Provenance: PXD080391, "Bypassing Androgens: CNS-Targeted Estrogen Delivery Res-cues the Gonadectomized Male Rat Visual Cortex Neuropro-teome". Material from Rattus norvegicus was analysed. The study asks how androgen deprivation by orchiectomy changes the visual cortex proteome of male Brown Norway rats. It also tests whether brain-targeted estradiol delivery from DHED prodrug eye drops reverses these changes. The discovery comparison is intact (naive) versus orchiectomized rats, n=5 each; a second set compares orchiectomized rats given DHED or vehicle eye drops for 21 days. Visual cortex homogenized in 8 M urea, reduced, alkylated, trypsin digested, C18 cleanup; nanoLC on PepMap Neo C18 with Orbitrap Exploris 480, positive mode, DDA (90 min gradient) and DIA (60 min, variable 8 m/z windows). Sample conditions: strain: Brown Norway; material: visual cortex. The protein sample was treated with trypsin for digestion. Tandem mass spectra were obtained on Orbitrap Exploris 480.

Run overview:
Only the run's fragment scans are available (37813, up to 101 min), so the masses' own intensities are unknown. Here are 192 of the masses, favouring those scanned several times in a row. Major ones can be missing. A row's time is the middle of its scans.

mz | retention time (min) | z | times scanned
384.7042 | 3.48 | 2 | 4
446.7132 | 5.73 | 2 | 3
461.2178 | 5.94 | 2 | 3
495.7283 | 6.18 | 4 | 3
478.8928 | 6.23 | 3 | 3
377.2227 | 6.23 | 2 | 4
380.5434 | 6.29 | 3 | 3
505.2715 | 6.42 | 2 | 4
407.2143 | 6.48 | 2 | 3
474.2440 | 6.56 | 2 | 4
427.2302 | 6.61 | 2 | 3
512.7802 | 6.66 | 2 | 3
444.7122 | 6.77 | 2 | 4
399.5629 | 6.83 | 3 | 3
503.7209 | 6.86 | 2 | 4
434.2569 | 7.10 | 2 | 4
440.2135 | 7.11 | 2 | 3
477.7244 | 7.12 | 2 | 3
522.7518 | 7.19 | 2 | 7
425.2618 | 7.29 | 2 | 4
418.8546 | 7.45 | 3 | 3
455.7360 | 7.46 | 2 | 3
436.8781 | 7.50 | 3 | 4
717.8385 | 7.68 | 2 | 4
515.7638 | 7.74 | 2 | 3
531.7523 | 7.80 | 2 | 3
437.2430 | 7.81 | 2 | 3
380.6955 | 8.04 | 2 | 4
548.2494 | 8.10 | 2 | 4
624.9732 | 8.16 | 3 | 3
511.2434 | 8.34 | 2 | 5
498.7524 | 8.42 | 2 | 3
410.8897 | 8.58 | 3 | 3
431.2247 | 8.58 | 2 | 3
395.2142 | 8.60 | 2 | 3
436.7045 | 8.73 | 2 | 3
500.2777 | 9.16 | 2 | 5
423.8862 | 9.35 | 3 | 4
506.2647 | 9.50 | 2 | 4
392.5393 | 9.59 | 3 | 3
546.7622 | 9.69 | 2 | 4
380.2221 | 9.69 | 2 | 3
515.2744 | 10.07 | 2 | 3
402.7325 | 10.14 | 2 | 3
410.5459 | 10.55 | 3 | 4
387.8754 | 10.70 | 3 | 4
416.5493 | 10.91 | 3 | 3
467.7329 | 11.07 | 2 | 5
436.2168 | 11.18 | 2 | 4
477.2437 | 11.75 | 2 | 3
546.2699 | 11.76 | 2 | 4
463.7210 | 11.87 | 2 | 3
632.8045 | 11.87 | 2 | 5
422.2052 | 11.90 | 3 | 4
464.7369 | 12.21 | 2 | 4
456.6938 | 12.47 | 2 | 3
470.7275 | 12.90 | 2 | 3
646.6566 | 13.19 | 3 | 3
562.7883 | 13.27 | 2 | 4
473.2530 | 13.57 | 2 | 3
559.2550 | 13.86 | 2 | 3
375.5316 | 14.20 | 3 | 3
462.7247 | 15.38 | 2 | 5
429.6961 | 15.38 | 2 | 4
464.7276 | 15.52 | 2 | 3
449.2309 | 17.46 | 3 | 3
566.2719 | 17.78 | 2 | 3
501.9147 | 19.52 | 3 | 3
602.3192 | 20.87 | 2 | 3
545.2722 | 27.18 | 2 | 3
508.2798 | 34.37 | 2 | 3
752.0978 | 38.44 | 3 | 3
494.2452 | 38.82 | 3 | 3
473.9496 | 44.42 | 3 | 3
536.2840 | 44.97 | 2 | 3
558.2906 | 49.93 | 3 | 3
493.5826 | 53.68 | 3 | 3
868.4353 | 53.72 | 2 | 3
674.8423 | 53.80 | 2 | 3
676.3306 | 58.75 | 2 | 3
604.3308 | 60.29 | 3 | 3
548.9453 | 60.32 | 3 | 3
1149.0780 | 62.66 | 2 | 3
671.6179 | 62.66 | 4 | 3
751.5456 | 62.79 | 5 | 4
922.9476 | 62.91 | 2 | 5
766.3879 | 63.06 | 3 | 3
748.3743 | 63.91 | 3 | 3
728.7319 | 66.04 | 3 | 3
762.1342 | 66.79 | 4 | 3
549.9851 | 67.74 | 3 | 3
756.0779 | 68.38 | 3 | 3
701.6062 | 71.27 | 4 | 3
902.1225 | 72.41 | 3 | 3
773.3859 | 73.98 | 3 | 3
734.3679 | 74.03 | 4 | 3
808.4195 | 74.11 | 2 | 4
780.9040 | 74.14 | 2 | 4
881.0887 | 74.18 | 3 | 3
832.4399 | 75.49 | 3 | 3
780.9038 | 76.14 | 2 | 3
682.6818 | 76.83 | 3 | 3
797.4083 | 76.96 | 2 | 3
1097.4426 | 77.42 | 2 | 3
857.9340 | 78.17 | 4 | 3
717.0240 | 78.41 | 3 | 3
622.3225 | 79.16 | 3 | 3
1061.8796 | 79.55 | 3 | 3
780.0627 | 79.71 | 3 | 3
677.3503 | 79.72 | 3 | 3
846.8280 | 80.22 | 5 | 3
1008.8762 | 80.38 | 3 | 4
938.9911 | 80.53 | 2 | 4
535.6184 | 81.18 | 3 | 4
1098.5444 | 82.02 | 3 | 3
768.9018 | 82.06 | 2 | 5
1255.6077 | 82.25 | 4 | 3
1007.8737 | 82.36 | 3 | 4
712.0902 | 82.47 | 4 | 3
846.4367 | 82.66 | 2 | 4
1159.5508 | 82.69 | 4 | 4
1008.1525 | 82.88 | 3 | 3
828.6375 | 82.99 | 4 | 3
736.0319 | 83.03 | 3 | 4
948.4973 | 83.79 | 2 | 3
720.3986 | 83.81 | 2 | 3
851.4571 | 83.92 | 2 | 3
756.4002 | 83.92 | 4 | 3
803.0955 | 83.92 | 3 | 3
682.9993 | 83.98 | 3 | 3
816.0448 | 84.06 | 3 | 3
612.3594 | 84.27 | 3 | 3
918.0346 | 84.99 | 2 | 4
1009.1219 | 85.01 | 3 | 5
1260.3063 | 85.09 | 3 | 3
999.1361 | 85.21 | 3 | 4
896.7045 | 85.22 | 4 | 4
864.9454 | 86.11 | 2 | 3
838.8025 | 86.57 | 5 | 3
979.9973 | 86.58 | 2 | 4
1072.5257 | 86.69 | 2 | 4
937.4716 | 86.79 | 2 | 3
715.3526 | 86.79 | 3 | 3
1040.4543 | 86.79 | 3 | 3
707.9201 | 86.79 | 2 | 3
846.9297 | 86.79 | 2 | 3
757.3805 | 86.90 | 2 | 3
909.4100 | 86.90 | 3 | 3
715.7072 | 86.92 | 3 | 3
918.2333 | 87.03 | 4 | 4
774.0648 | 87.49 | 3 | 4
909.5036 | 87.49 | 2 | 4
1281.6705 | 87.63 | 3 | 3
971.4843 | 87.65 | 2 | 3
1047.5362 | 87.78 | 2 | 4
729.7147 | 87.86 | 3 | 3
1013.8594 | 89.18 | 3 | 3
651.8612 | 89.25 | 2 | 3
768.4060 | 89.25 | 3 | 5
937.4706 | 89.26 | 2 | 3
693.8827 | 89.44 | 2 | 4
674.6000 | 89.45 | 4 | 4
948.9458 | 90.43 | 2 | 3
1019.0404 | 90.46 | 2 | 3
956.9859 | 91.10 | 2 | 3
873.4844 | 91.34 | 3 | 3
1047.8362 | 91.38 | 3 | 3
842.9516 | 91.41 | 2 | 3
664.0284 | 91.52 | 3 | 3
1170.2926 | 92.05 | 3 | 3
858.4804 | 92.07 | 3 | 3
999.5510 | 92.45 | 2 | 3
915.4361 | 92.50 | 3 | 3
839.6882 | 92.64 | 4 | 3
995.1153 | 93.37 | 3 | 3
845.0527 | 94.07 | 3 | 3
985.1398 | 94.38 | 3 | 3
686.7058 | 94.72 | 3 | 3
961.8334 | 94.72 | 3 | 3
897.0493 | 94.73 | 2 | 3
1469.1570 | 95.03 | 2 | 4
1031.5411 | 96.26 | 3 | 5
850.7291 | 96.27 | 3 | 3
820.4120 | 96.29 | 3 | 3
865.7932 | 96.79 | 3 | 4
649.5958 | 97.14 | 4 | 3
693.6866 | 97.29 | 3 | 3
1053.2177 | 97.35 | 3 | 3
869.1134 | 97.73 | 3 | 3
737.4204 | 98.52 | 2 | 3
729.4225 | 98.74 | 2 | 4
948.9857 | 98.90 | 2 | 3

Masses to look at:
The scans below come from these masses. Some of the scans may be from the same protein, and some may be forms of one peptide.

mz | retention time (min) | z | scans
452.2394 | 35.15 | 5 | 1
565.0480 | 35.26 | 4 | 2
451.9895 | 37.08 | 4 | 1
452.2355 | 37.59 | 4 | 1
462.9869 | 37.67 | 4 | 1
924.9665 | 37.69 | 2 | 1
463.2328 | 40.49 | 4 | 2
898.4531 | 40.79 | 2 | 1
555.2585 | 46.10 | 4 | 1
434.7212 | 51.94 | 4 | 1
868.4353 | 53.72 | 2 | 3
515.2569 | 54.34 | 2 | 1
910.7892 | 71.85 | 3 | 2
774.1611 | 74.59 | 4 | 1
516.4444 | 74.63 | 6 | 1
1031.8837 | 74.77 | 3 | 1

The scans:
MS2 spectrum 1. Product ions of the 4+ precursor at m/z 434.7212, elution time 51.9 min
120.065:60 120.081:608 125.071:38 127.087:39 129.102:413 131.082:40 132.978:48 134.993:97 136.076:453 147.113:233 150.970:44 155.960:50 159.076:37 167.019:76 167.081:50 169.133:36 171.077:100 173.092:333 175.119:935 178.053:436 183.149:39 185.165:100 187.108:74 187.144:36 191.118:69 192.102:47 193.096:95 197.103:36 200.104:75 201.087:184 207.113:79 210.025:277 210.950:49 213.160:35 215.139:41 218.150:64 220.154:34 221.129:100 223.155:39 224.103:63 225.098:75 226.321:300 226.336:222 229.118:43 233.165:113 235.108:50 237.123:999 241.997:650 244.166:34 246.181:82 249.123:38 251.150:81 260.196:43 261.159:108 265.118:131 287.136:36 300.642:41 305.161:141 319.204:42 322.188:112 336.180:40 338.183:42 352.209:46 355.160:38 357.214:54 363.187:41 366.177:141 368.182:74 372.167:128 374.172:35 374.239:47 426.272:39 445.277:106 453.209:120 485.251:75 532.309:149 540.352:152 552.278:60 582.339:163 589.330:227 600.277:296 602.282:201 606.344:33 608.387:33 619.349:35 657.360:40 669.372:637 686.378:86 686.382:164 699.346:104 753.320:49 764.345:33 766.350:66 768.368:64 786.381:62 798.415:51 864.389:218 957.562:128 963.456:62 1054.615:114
Interpretation: TYFSHIDVSPGSAQVK
Confidence: near certain
Not ruled out: none
Protein: Hemoglobin subunit alpha-1/2 (Hba1, P01946) (or a close relative)
Marked peaks: 120.081 imm(F) | 129.102 y1-H2O | 136.076 imm(Y) | 147.113 y1 | 237.123 a2 | 246.181 y2 | 265.118 b2 | 287.136 int SAQ | 338.183 int SHI | 357.214 y3-NH3 | 366.177 b6-H2O++ | 372.167 int FSH | 374.239 y3 | 445.277 y4 | 453.209 int SHID | 485.251 y10-H2O++ | 532.309 y5 | 589.330 y6 | 686.382 y7 | 786.381 b15-H2O++ | 864.389 b7 | 963.456 b8

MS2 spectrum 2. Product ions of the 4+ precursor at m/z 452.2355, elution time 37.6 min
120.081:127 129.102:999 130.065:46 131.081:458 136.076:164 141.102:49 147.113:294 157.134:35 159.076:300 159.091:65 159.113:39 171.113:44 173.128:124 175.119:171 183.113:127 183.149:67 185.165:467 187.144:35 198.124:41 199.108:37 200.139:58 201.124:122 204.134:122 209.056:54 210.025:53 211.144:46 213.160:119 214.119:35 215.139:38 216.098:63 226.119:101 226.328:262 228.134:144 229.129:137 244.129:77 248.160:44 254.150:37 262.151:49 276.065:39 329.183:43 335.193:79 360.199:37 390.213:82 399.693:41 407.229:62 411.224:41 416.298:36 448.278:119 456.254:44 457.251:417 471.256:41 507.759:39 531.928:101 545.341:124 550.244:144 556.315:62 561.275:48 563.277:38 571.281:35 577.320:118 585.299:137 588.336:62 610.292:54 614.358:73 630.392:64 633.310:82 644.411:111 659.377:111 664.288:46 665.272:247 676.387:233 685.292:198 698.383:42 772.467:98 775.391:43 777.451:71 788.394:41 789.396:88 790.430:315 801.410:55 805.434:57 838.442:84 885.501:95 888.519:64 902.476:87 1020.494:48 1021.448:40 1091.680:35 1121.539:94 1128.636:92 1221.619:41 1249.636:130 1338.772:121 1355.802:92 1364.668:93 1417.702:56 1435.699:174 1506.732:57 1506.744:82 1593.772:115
Interpretation: VLSAADKTNIKN[Deamidated]C[Carbamidomethyl]WGK
Confidence: likely
Not ruled out: VLSAADKTN[Deamidated]IKNC[Carbamidomethyl]WGK (long shot)
Too few site-determining ions to place the modification firmly.
Protein: a variant or close relative of Hemoglobin subunit alpha-1/2 (Hba1, P01946)
Marked peaks (top candidate): 129.102 y1-H2O | 147.113 y1 | 159.091 imm(W) | 185.165 a2 | 204.134 y2 | 213.160 b2 | 329.183 int TNI | 390.213 y3 | 471.256 int NIKN[Deamidated] | 531.928 y14+++ | 550.244 y4 | 561.275 y9++ | 665.272 y5 | 1020.494 y8 | 1121.539 y9 | 1249.636 y10 | 1364.668 y11 | 1417.702 y12-H2O | 1435.699 y12 | 1506.732 y13 | 1593.772 y14

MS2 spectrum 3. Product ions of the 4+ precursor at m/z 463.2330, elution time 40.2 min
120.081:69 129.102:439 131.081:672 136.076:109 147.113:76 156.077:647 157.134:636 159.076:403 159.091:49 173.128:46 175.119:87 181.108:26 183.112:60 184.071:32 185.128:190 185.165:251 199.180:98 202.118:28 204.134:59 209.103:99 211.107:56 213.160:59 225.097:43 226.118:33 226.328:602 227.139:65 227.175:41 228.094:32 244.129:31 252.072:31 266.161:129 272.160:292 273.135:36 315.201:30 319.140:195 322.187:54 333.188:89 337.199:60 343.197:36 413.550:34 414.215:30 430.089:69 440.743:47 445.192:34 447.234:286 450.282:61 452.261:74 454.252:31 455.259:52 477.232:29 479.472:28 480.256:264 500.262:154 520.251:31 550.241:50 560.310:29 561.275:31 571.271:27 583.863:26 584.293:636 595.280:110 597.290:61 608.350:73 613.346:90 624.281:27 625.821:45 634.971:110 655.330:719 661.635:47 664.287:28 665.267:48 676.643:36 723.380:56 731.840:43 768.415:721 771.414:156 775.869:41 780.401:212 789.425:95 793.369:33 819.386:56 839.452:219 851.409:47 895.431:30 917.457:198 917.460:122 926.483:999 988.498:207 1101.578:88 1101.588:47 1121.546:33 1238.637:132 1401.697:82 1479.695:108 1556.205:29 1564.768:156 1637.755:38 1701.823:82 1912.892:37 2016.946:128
Interpretation: VLSADDKTNIKN[Deamidated]C[Carbamidomethyl]WGK
Confidence: very likely
Not ruled out: none
Protein: Hemoglobin subunit alpha-1/2 (Hba1, P01946) (or a close relative)
Marked peaks: 129.102 y1-H2O | 147.113 y1 | 159.091 imm(W) | 185.165 a2 | 204.134 y2 | 213.160 b2 | 550.241 y4 | 561.275 y9++ | 584.293 y15+++ | 665.267 y5 | 731.840 y12-NH3++ | 775.869 y13++ | 793.369 y6 | 819.386 y14++ | 1121.546 y9 | 1479.695 y12 | 1637.755 y14

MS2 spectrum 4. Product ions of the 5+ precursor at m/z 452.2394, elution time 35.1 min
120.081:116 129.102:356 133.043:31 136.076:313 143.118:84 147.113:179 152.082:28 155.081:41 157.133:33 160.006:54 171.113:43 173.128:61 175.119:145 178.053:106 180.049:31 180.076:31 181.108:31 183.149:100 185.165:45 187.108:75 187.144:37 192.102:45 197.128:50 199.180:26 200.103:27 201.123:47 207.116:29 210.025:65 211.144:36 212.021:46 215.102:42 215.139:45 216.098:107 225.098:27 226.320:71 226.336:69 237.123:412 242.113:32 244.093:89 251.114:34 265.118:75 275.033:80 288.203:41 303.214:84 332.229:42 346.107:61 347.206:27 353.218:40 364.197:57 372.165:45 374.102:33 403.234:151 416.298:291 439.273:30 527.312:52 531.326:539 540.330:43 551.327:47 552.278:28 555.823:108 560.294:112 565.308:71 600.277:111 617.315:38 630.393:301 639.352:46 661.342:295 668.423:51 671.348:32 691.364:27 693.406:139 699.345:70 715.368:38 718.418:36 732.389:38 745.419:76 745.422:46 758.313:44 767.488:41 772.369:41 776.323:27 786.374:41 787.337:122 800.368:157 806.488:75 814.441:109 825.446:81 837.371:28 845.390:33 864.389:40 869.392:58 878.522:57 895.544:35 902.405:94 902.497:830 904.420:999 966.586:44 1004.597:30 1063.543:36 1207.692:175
Compared with scan 1, this peptide measures about 521.30 Da heavier. Shared peaks include scan 1's b2, b7 and y1. Shifted by that mass: scan 1's y2 to 767.488 (y7 here), y3 to 895.544 (y8 here), y4 to 966.586 (y9 here), y7 to 1207.692 (y12 here).
Interpretation: TYFSHIDVSPGSAQVKAHGKK
Confidence: near certain
Not ruled out: none
Protein: Hemoglobin subunit alpha-1/2 (Hba1, P01946) (or a close relative)
Marked peaks: 120.081 imm(F) | 129.102 y1-H2O | 136.076 imm(Y) | 147.113 y1 | 216.098 int GSA | 237.123 a2 | 242.113 int SPG | 265.118 b2 | 332.229 y3 | 372.165 int FSH | 403.234 y12+++ | 527.312 y10++ | 540.330 y5 | 555.823 y11++ | 639.352 y13-NH3++ | 668.423 y6 | 767.488 y7 | 786.374 b15-H2O++ | 864.389 b7 | 878.522 y8-NH3 | 895.544 y8 | 966.586 y9 | 1207.692 y12

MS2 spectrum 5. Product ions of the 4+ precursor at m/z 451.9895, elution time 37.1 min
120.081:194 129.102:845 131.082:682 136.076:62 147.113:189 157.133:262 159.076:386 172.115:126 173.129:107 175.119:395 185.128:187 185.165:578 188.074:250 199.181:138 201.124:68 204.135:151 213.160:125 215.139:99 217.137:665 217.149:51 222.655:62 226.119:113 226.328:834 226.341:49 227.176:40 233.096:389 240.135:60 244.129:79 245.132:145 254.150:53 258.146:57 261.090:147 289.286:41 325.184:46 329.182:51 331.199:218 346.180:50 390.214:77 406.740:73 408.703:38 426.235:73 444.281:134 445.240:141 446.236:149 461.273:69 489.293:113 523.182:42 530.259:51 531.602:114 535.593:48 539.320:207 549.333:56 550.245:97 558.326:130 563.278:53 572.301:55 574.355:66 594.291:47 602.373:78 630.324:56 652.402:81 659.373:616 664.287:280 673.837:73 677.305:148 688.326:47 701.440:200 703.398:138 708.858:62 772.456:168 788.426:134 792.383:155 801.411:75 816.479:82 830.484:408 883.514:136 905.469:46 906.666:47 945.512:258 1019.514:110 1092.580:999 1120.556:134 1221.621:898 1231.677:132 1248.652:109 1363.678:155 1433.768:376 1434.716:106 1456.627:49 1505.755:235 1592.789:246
Interpretation: VLSAADKTNIKNC[Carbamidomethyl]WGK
Confidence: near certain
Not ruled out: none
Protein: a variant or close relative of Hemoglobin subunit alpha-1/2 (Hba1, P01946)
Marked peaks: 129.102 y1-H2O | 147.113 y1 | 185.165 a2 | 204.135 y2 | 213.160 b2 | 390.214 y3 | 531.602 y14+++ | 550.245 y4 | 664.287 y5 | 673.837 y11-NH3++ | 708.858 y12-H2O++ | 792.383 y6 | 801.411 b14++ | 905.469 y7 | 1019.514 y8 | 1120.556 y9 | 1248.652 y10 | 1363.678 y11 | 1434.716 y12 | 1505.755 y13 | 1592.789 y14
Probable second peptide in the scan: KEPALLELEGKK, 3+, precursor 452.27. Ions: 258.146 b2 | 426.235 b4 | 461.273 y4 | 539.320 b5 | 574.355 y5 | 652.402 b6 | 703.398 y6 | 816.479 y7

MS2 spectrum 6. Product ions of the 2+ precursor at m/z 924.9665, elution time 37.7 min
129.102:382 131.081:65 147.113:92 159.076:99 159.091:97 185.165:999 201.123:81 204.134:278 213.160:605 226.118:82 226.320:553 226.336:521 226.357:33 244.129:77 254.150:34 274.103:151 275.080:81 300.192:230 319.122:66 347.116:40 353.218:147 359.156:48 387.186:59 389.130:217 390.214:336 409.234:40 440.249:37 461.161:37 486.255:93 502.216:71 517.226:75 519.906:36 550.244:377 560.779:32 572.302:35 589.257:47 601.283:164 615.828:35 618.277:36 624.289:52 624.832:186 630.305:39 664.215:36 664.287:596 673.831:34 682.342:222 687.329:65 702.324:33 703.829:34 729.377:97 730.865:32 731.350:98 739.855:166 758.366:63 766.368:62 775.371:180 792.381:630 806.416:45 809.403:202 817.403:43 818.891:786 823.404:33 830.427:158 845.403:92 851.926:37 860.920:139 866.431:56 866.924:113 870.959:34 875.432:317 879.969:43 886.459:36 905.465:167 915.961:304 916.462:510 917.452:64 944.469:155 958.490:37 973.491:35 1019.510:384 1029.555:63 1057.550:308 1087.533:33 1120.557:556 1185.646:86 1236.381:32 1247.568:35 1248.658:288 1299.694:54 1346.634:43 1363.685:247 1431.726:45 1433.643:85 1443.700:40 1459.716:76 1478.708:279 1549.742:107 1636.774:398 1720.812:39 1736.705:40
Relative to scan 3, the neutral mass is about 0.98 Da lighter. Recurring here: scan 3's b2, y1, y2 and y4. Moved by the same mass, divided by the ion's charge: scan 3's y5 to 664.287, y6 to 792.381, y9 to 1120.557, y9++ to 560.779, y12 to 1478.708.
Interpretation: VLSADDKTNIKNC[Carbamidomethyl]WGK
Confidence: near certain
Not ruled out: none
Protein: Hemoglobin subunit alpha-1/2 (Hba1, P01946) (or a close relative)
Marked peaks: 129.102 y1-H2O | 131.081 int SA-CO | 147.113 y1 | 159.076 int SA | 159.091 imm(W) | 185.165 a2 | 201.123 int LS | 204.134 y2 | 213.160 b2 | 244.129 int DK | 274.103 int SAD | 275.080 int NC[Carbamidomethyl] | 300.192 b3 | 319.122 int C[Carbamidomethyl]W-CO | 347.116 int C[Carbamidomethyl]W | 353.218 b4-H2O | 359.156 int DDK | 387.186 int LSAD | 389.130 int SADD | 390.214 y3 | 461.161 int NC[Carbamidomethyl]W | 486.255 b5 | 550.244 y4 | 560.779 y9++ | 589.257 int KNC[Carbamidomethyl]W | 601.283 b6 | 615.828 y10-H2O++ | 624.832 y10++ | 664.287 y5 | 673.831 y11-NH3++ | 682.342 y11++ | 729.377 b7 | 731.350 y12-NH3++ | 739.855 y12++ | 766.368 y13-H2O++ | 775.371 y13++ | 792.381 y6 | 818.891 y14++ | 823.404 b14++ | 830.427 b8 | 866.431 y15-H2O++ | 866.924 y15-NH3++ | 875.432 y15++ | 905.465 y7 | 915.961 precursor-H2O++ | 916.462 precursor-NH3++ | 944.469 b9 | 1019.510 y8 | 1029.555 a10 | 1057.550 b10 | 1120.557 y9 | 1185.646 b11 | 1248.658 y10 | 1299.694 b12 | 1363.685 y11 | 1431.726 a13 | 1459.716 b13 | 1478.708 y12 | 1549.742 y13 | 1636.774 y14

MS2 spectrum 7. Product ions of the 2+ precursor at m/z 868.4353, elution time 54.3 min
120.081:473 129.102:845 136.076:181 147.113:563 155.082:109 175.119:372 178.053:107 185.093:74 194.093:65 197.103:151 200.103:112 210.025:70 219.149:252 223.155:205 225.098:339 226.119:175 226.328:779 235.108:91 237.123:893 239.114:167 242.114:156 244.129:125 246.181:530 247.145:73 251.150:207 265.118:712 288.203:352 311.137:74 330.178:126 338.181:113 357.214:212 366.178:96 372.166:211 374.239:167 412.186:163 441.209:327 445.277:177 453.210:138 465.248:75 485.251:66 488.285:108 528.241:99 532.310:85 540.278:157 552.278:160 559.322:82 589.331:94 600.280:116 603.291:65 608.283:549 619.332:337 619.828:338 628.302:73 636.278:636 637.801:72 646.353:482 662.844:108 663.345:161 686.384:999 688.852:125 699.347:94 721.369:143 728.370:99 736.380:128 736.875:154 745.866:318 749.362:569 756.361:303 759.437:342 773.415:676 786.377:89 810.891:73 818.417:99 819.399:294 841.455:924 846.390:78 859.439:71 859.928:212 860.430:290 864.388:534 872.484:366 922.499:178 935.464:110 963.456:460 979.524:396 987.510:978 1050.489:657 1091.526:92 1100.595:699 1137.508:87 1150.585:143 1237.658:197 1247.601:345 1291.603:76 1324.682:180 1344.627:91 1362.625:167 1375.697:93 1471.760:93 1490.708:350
Same neutral mass as scan 1, at another charge, but 2 min later. The peaks in common include scan 1's b8, y1, y2, y3, y4, y5, y6 and y7.
Interpretation: TYFSHIDVSPGSAQVK
Confidence: near certain
Not ruled out: none
Protein: Hemoglobin subunit alpha-1/2 (Hba1, P01946) (or a close relative)
Marked peaks: 120.081 imm(F) | 129.102 y1-H2O | 136.076 imm(Y) | 147.113 y1 | 155.082 int PG | 185.093 int SP | 197.103 int SH-CO | 200.103 int AQ | 223.155 int HI-CO | 225.098 int SH | 235.108 int FS | 237.123 a2 | 242.114 int SPG | 246.181 y2 | 251.150 int HI | 265.118 b2 | 311.137 int YF | 338.181 int SHI | 357.214 y3-NH3 | 366.178 int HID | 372.166 int FSH | 374.239 y3 | 412.186 b3 | 441.209 int PGSAQ | 445.277 y4 | 453.210 int SHID | 465.248 int HIDV | 485.251 y10-H2O++ | 532.310 y5 | 540.278 int PGSAQV | 589.331 y6 | 608.283 a5 | 619.332 y12++ | 619.828 y12++ isotope | 636.278 b5 | 662.844 y13++ | 663.345 y13++ isotope | 686.384 y7 | 721.369 a6 | 736.380 y14++ | 749.362 b6 | 773.415 y8 | 786.377 b15-H2O++ | 859.928 precursor-NH3++ | 860.430 precursor-NH3++ isotope | 864.388 b7 | 872.484 y9 | 935.464 a8 | 963.456 b8 | 987.510 y10 | 1050.489 b9 | 1100.595 y11 | 1237.658 y12 | 1291.603 b12 | 1324.682 y13 | 1344.627 b13-H2O | 1362.625 b13 | 1471.760 y14

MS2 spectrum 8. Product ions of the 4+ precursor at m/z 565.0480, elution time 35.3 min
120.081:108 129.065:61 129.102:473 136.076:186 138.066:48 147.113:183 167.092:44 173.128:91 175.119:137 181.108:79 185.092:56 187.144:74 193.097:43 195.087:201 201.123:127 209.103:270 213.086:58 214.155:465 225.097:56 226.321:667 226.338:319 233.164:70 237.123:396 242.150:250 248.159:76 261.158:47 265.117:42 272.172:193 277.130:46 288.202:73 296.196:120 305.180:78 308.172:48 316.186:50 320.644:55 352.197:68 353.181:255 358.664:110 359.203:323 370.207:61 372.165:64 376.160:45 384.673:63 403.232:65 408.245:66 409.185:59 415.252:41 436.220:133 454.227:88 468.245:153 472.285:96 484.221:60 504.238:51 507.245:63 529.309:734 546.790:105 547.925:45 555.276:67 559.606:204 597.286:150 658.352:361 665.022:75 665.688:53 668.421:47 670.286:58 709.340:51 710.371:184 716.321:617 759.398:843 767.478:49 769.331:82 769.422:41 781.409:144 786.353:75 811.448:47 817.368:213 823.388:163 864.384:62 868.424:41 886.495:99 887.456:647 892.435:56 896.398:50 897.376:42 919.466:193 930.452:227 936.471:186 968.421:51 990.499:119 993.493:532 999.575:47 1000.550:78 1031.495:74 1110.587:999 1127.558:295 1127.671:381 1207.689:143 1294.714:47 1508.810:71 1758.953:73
Same neutral mass as scan 4, at another charge and at about the same time. Recurring here: that scan's b2, b7, y1, y6, y7, y12 and y12+++.
Interpretation: TYFSHIDVSPGSAQVKAHGKK
Confidence: very likely
Not ruled out: none
Protein: Hemoglobin subunit alpha-1/2 (Hba1, P01946) (or a close relative)
Marked peaks: 120.081 imm(F) | 129.102 y1-H2O | 136.076 imm(Y) | 147.113 y1 | 237.123 a2 | 265.117 b2 | 403.232 y12+++ | 665.022 y19+++ | 668.421 y6 | 767.478 y7 | 811.448 y16++ | 864.384 b7 | 1207.689 y12 | 1294.714 y13 | 1508.810 y15 | 1758.953 y17
Probable second peptide in the scan: VTLTPDEEAR, 2+, precursor 565.79. Ions: 175.119 y1 | 201.123 b2 | 415.252 b4 | 504.238 y4 | 716.321 y6 | 817.368 y7 | 930.452 y8 | 1031.495 y9

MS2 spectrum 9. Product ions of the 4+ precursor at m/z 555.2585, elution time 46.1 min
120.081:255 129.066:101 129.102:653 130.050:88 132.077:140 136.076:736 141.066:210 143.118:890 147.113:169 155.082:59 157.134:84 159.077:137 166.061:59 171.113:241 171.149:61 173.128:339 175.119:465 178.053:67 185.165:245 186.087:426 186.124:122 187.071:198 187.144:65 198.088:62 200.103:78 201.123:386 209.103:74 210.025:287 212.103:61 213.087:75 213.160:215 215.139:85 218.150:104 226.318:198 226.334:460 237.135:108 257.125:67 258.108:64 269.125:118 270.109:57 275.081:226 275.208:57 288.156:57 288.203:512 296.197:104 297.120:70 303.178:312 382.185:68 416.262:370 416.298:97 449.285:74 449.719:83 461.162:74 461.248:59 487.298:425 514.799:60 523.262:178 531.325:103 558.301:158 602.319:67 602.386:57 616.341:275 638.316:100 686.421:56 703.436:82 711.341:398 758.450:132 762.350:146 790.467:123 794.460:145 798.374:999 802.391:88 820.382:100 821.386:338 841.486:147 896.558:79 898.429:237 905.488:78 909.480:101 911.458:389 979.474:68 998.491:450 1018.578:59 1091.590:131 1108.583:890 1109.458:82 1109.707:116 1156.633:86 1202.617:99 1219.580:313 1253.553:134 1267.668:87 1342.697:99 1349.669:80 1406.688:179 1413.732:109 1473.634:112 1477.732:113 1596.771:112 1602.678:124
Interpretation: NC[Carbamidomethyl]WGKIGGHGGEYGEEALQR
Confidence: near certain
Not ruled out: none
Protein: Hemoglobin subunit alpha-1/2 (Hba1, P01946) (or a close relative)
Marked peaks: 136.076 imm(Y) | 175.119 y1 | 275.081 b2 | 303.178 y2 | 416.262 y3 | 461.162 b3 | 487.298 y4 | 616.341 y5 | 798.374 b7-H2O | 1253.553 b12 | 1473.634 b14 | 1602.678 b15
Probable second peptide in the scan: ANAGEESVM[Oxidation]NLDKLR, 3+, precursor 554.94. Ions: 186.087 b2 | 257.125 b3 | 288.203 y2 | 416.298 y3 | 531.325 y4 | 758.450 y6 | 905.488 y7 | 1091.590 y9 | 1349.669 y11 | 1406.688 y12 | 1477.732 y13

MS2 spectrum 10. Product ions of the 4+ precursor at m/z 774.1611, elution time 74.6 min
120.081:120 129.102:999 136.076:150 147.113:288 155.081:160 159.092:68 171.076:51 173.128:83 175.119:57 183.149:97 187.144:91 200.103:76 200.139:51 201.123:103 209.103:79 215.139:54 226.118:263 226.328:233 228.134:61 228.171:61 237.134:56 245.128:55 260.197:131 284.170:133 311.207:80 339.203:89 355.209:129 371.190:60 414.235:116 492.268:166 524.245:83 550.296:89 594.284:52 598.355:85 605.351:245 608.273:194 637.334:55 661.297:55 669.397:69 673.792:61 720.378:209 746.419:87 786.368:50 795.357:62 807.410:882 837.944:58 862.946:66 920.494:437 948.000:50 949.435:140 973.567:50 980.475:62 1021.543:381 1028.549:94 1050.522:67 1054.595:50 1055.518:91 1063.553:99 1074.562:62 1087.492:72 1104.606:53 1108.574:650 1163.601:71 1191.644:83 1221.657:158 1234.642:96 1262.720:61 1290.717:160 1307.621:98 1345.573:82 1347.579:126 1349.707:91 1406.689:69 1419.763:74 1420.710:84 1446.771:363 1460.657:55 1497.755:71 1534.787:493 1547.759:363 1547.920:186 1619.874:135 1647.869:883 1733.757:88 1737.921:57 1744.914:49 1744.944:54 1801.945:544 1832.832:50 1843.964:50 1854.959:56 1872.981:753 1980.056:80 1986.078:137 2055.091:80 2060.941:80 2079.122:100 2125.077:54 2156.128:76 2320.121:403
Interpretation: KVADALAKAADHVEDLPGALSTLSDLHAHK
Confidence: near certain
Not ruled out: none
Protein: Hemoglobin subunit alpha-1/2 (Hba1, P01946) (or a close relative)
Marked peaks: 129.102 y1-H2O | 147.113 y1 | 155.081 int PG | 173.128 int LS-CO | 187.144 int TL-CO | 200.139 int AK | 201.123 int LS | 209.103 int HA | 215.139 int TL | 226.118 int PGA | 228.171 b2 | 237.134 int HV | 284.170 y2 | 339.203 int LPGA | 355.209 y3 | 371.190 int ADAL | 414.235 b4 | 492.268 y4 | 598.355 b6 | 605.351 y5 | 669.397 b7 | 720.378 y6 | 807.410 y7 | 837.944 y16++ | 920.494 y8 | 1021.543 y9 | 1054.595 b11 | 1108.574 y10 | 1191.644 b12 | 1221.657 y11 | 1262.720 a13 | 1290.717 b13 | 1349.707 y13 | 1419.763 b14 | 1446.771 y14 | 1534.787 b15 | 1619.874 a16 | 1647.869 b16 | 1744.914 b17 | 1801.945 b18 | 1854.959 b19-H2O | 1872.981 b19 | 1986.078 b20 | 2055.091 b21-H2O | 2156.128 b22-H2O

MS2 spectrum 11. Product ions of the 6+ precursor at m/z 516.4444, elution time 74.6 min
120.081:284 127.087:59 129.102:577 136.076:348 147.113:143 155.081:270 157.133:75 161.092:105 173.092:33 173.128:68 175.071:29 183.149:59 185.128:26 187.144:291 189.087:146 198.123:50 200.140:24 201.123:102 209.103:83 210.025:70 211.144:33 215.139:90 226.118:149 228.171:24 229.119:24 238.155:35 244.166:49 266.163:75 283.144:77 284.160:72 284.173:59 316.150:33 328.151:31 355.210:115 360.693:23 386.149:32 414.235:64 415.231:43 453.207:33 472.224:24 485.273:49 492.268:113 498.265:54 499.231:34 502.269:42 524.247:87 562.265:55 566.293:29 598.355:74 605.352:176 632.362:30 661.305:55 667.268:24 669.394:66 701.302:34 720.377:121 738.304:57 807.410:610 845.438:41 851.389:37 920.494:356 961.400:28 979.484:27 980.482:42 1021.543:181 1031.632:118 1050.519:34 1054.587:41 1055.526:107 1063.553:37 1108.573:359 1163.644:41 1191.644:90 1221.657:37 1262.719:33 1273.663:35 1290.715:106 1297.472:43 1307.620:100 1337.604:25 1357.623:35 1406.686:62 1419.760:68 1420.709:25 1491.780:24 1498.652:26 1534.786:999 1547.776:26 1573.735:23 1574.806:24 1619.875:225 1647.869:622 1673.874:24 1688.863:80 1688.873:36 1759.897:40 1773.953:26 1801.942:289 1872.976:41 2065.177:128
The same neutral mass as scan 10, at another charge and at about the same time. Shared peaks include that scan's y4, y5, y6, y7, y8, y9, y10 and y11.
Interpretation: KVADALAKAADHVEDLPGALSTLSDLHAHK
Confidence: near certain
Not ruled out: none
Protein: Hemoglobin subunit alpha-1/2 (Hba1, P01946) (or a close relative)
Marked peaks: 127.087 int PG-CO | 129.102 y1-H2O | 147.113 y1 | 155.081 int PG | 157.133 int AL-CO | 161.092 int ST-CO | 173.128 int LS-CO | 185.128 int AL | 187.144 int TL-CO | 189.087 int ST | 200.140 int AK | 201.123 int LS | 209.103 int HA | 211.144 b2-NH3 | 215.139 int TL | 226.118 int PGA | 228.171 b2 | 229.119 int VE | 266.163 y2-H2O | 284.173 y2 | 316.150 int LSD | 355.210 y3 | 360.693 y6++ | 414.235 b4 | 453.207 int SDLH | 485.273 b5 | 492.268 y4 | 502.269 y9-H2O++ | 598.355 b6 | 605.352 y5 | 669.394 b7 | 720.377 y6 | 807.410 y7 | 920.494 y8 | 1021.543 y9 | 1054.587 b11 | 1108.573 y10 | 1191.644 b12 | 1221.657 y11 | 1262.719 a13 | 1290.715 b13 | 1419.760 b14 | 1534.786 b15 | 1619.875 a16 | 1647.869 b16 | 1773.953 a18 | 1801.942 b18 | 1872.976 b19

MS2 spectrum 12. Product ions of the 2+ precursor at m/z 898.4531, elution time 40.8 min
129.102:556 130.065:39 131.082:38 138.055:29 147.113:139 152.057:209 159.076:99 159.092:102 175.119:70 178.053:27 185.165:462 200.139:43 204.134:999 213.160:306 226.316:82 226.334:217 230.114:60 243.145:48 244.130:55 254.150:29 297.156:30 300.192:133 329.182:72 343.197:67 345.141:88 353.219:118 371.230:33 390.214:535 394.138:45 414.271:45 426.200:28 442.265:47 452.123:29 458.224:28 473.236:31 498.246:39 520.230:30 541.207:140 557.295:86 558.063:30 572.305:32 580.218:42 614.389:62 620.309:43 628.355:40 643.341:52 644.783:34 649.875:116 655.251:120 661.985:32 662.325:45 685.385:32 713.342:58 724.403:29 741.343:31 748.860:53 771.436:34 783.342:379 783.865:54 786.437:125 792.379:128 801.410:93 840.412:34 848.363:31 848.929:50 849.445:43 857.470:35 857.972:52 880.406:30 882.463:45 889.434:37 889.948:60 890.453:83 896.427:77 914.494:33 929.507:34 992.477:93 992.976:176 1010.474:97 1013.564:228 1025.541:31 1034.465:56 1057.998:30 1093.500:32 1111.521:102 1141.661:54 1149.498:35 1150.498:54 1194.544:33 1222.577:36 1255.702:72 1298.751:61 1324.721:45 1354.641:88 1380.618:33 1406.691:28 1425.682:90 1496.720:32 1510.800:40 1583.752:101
Against scan 5, this peptide measures about 9.04 Da lighter. Recurring here: scan 5's b2, y1, y2 and y3. Shifted by that mass: scan 5's y4 to 541.207, y5 to 655.251, y6 to 783.342, y7 to 896.427, y8 to 1010.474.
Interpretation: VLSAADKTNIKNC[Trioxidation]WGK
Confidence: very likely
Not ruled out: none
Protein: a variant or close relative of Hemoglobin subunit alpha-1/2 (Hba1, P01946)
Marked peaks: 129.102 y1-H2O | 131.082 int SA-CO | 147.113 y1 | 159.076 int SA | 159.092 imm(W) | 185.165 a2 | 204.134 y2 | 213.160 b2 | 230.114 int SAA | 243.145 int KN | 244.130 int DK | 300.192 b3 | 329.182 int TNI | 343.197 int LSAA | 345.141 int SAAD | 353.219 b4-H2O | 371.230 b4 | 390.214 y3 | 394.138 int KNC[Trioxidation] | 414.271 a5 | 442.265 b5 | 452.123 int NC[Trioxidation]W | 541.207 y4 | 557.295 b6 | 580.218 int KNC[Trioxidation]W | 620.309 y10++ | 628.355 b12++ | 655.251 y5 | 685.385 b7 | 713.342 y12++ | 748.860 y13++ | 783.342 y6 | 783.865 y14-NH3++ | 786.437 b8 | 792.379 y14++ | 840.412 y15-NH3++ | 882.463 b9-H2O | 889.948 precursor-NH3++ | 890.453 precursor-NH3++ isotope | 896.427 y7 | 1010.474 y8 | 1013.564 b10 | 1111.521 y9 | 1141.661 b11 | 1255.702 b12 | 1354.641 y11 | 1406.691 b13 | 1425.682 y12 | 1496.720 y13 | 1583.752 y14

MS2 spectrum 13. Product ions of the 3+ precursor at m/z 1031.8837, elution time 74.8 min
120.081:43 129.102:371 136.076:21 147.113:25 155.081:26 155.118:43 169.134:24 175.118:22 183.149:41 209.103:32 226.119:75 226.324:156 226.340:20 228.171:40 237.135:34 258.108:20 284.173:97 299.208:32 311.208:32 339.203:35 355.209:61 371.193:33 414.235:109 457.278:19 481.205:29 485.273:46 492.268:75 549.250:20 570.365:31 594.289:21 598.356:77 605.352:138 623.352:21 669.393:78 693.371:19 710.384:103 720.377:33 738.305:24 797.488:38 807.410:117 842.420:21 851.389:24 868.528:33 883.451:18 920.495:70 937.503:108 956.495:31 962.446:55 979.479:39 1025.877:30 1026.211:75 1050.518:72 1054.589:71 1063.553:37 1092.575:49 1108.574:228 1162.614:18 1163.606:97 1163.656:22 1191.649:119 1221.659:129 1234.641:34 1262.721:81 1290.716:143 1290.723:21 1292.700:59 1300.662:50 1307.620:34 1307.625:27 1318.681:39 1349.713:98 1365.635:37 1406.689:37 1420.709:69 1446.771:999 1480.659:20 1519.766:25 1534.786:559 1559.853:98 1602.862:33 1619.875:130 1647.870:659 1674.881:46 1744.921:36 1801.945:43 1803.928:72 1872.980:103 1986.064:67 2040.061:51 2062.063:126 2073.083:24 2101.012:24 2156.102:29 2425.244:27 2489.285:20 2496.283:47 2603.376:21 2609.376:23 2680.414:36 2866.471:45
The same neutral mass as scan 11, in a different charge state and at about the same time. Shared peaks include that scan's y3, y4, y5, y6, y7, y8, y10 and y11.
Interpretation: KVADALAKAADHVEDLPGALSTLSDLHAHK
Confidence: near certain
Not ruled out: none
Protein: Hemoglobin subunit alpha-1/2 (Hba1, P01946) (or a close relative)
Marked peaks: 129.102 y1-H2O | 147.113 y1 | 155.081 int PG | 209.103 int HA | 226.119 int PGA | 228.171 b2 | 237.135 int HV | 258.108 int ADA | 284.173 y2 | 299.208 b3 | 339.203 int LPGA | 355.209 y3 | 371.193 int ADAL | 414.235 b4 | 457.278 a5 | 481.205 int DHVE | 485.273 b5 | 492.268 y4 | 570.365 a6 | 598.356 b6 | 605.352 y5 | 669.393 b7 | 710.384 b14++ | 720.377 y6 | 797.488 b8 | 807.410 y7 | 868.528 b9 | 920.495 y8 | 1025.877 precursor-H2O+++ | 1026.211 precursor-NH3+++ | 1054.589 b11 | 1108.574 y10 | 1163.656 a12 | 1191.649 b12 | 1221.659 y11 | 1262.721 a13 | 1290.716 b13 | 1292.700 y12 | 1349.713 y13 | 1446.771 y14 | 1534.786 b15 | 1559.853 y15 | 1619.875 a16 | 1647.870 b16 | 1674.881 y16 | 1744.921 b17 | 1801.945 b18 | 1803.928 y17 | 1872.980 b19 | 1986.064 b20 | 2040.061 y19 | 2073.083 b21 | 2425.244 y23 | 2489.285 b25 | 2496.283 y24 | 2609.376 y25 | 2680.414 y26 | 2866.471 y28

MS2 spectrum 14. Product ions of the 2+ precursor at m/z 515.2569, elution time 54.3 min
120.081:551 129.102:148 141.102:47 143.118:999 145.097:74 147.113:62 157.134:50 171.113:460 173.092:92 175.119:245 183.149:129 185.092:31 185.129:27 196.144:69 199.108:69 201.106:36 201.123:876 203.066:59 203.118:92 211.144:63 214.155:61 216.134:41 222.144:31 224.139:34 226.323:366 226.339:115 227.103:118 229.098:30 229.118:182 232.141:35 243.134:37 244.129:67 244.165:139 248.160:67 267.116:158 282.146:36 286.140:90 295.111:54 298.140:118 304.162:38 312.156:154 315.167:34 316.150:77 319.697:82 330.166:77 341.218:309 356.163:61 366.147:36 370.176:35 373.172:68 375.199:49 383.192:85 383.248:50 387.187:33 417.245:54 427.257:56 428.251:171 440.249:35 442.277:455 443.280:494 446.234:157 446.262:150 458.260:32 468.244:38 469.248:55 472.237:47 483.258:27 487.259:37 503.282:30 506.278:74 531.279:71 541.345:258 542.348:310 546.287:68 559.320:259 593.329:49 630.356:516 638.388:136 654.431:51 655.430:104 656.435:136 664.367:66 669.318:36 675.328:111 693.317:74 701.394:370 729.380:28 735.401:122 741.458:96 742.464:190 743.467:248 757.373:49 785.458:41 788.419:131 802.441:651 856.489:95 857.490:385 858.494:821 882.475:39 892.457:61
Interpretation: M[Oxidation]FAAFPTTK
Confidence: very likely
Not ruled out: none
Protein: Hemoglobin subunit alpha-1/2 (Hba1, P01946) (or a close relative)
Marked peaks: 120.081 imm(F) | 129.102 y1-H2O | 147.113 y1 | 248.160 y2 | 267.116 a2 | 295.111 b2 | 366.147 b3 | 428.251 y4-H2O | 446.262 y4 | 483.258 precursor-CH4SO++ | 593.329 y5 | 664.367 y6 | 735.401 y7 | 882.475 y8
Probable second peptide in the scan: DITAALAAER, 2+, precursor 515.78. Ions: 175.119 y1 | 229.118 b2 | 304.162 y2 | 330.166 b3 | 375.199 y3 | 446.234 y4 | 472.237 b5 | 559.320 y5 | 630.356 y6 | 701.394 y7 | 802.441 y8

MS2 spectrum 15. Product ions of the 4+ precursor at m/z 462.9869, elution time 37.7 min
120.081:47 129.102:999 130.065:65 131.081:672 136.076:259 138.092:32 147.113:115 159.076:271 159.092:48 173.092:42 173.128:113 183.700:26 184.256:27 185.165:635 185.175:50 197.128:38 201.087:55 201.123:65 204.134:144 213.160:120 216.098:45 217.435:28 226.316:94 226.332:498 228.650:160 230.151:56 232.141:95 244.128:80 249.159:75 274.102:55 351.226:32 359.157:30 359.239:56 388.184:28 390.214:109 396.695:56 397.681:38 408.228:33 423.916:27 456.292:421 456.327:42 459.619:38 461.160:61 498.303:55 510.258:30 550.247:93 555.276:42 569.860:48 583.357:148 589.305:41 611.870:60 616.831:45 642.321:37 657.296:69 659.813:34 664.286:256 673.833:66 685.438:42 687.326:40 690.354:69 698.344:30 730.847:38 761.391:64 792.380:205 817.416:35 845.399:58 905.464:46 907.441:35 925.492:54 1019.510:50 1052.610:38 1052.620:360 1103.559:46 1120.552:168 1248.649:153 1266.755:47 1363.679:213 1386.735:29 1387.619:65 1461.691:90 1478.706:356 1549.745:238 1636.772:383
The same neutral mass as scan 6, at another charge and at about the same time. Recurring here: scan 6's y7, y8, y9, y10, y11, y12, y13 and y14.
Interpretation: VLSADDKTNIKNC[Carbamidomethyl]WGK
Confidence: near certain
Not ruled out: none
Protein: Hemoglobin subunit alpha-1/2 (Hba1, P01946) (or a close relative)
Marked peaks: 129.102 y1-H2O | 147.113 y1 | 159.092 imm(W) | 185.165 a2 | 204.134 y2 | 213.160 b2 | 274.102 int SAD | 359.157 int DDK | 388.184 y6-NH3++ | 390.214 y3 | 396.695 y6++ | 461.160 int NC[Carbamidomethyl]W | 510.258 y8++ | 550.247 y4 | 664.286 y5 | 673.833 y11-NH3++ | 730.847 y12-H2O++ | 792.380 y6 | 905.464 y7 | 1019.510 y8 | 1120.552 y9 | 1248.649 y10 | 1363.679 y11 | 1461.691 y12-NH3 | 1478.706 y12 | 1549.745 y13 | 1636.772 y14

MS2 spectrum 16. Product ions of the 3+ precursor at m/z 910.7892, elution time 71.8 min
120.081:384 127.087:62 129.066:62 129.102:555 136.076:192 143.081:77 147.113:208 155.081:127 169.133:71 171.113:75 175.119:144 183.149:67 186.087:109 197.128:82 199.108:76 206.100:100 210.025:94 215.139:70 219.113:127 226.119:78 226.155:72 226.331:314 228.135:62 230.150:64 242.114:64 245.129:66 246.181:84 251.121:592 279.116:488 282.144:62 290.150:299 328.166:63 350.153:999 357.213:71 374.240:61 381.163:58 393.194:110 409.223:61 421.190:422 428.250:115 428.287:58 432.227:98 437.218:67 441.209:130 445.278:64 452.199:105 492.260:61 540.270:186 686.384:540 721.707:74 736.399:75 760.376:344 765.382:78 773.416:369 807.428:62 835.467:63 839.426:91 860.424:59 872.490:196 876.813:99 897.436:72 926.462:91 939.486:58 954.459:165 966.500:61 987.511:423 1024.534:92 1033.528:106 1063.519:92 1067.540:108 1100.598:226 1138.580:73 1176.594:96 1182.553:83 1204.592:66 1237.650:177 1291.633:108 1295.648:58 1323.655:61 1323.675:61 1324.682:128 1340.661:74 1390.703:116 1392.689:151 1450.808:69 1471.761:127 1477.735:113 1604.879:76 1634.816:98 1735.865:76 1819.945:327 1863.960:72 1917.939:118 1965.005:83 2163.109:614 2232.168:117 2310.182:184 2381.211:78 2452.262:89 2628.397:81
Compared with scan 7, the neutral mass is about 994.49 Da heavier. Shared peaks include that scan's y7, y8, y9, y10, y11, y12, y13 and y14.
Interpretation: MFAAFPTTKTYFSHIDVSPGSAQVK
Confidence: near certain
Not ruled out: none
Protein: Hemoglobin subunit alpha-1/2 (Hba1, P01946) (or a close relative)
Marked peaks: 120.081 imm(F) | 127.087 int PG-CO | 129.102 y1-H2O | 136.076 imm(Y) | 143.081 int AA | 147.113 y1 | 155.081 int PG | 171.113 int PT-CO | 199.108 int PT | 219.113 int FA | 228.135 int QV | 230.150 int TK | 242.114 int SPG | 245.129 int FP | 246.181 y2 | 251.121 a2 | 279.116 b2 | 290.150 int FAA | 350.153 b3 | 357.213 y3-NH3 | 374.240 y3 | 393.194 a4 | 421.190 b4 | 428.250 y4-NH3 | 437.218 int FAAF | 441.209 int PGSAQ | 445.278 y4 | 540.270 b10-NH3++ | 686.384 y7 | 773.416 y8 | 872.490 y9 | 987.511 y10 | 1024.534 y19-H2O++ | 1033.528 y19++ | 1100.598 y11 | 1237.650 y12 | 1324.682 y13 | 1471.761 y14 | 1634.816 y15 | 1735.865 y16 | 1863.960 y17 | 1965.005 y18 | 2163.109 y20 | 2310.182 y21 | 2381.211 y22 | 2452.262 y23

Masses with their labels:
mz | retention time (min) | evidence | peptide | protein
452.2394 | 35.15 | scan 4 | TYFSHIDVSPGSAQVKAHGKK | Hba1 (or a close relative)
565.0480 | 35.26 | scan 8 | TYFSHIDVSPGSAQVKAHGKK | Hba1 (or a close relative)
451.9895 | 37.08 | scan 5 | VLSAADKTNIKNC[Carbamidomethyl]WGK | a variant or close relative of Hba1
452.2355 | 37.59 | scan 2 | VLSAADKTNIKN[Deamidated]C[Carbamidomethyl]WGK (site uncertain) | a variant or close relative of Hba1
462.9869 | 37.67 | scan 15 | VLSADDKTNIKNC[Carbamidomethyl]WGK | Hba1 (or a close relative)
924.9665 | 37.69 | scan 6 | VLSADDKTNIKNC[Carbamidomethyl]WGK | Hba1 (or a close relative)
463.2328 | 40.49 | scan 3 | VLSADDKTNIKN[Deamidated]C[Carbamidomethyl]WGK | Hba1 (or a close relative)
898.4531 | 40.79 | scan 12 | VLSAADKTNIKNC[Trioxidation]WGK | a variant or close relative of Hba1
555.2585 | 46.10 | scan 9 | NC[Carbamidomethyl]WGKIGGHGGEYGEEALQR | Hba1 (or a close relative)
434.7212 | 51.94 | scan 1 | TYFSHIDVSPGSAQVK | Hba1 (or a close relative)
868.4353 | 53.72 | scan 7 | TYFSHIDVSPGSAQVK | Hba1 (or a close relative)
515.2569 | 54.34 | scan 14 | M[Oxidation]FAAFPTTK | Hba1 (or a close relative)
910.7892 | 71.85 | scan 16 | MFAAFPTTKTYFSHIDVSPGSAQVK | Hba1 (or a close relative)
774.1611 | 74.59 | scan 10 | KVADALAKAADHVEDLPGALSTLSDLHAHK | Hba1 (or a close relative)
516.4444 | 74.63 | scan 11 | KVADALAKAADHVEDLPGALSTLSDLHAHK | Hba1 (or a close relative)
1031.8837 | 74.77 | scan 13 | KVADALAKAADHVEDLPGALSTLSDLHAHK | Hba1 (or a close relative)

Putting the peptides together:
- Scans 1, 2, 3, 4, 5, 6, 7, 8, 9, 10, 11, 12, 13, 14, 15 and 16: 8 peptides of Hemoglobin subunit alpha-1/2 (Hba1, P01946) or of its close relatives.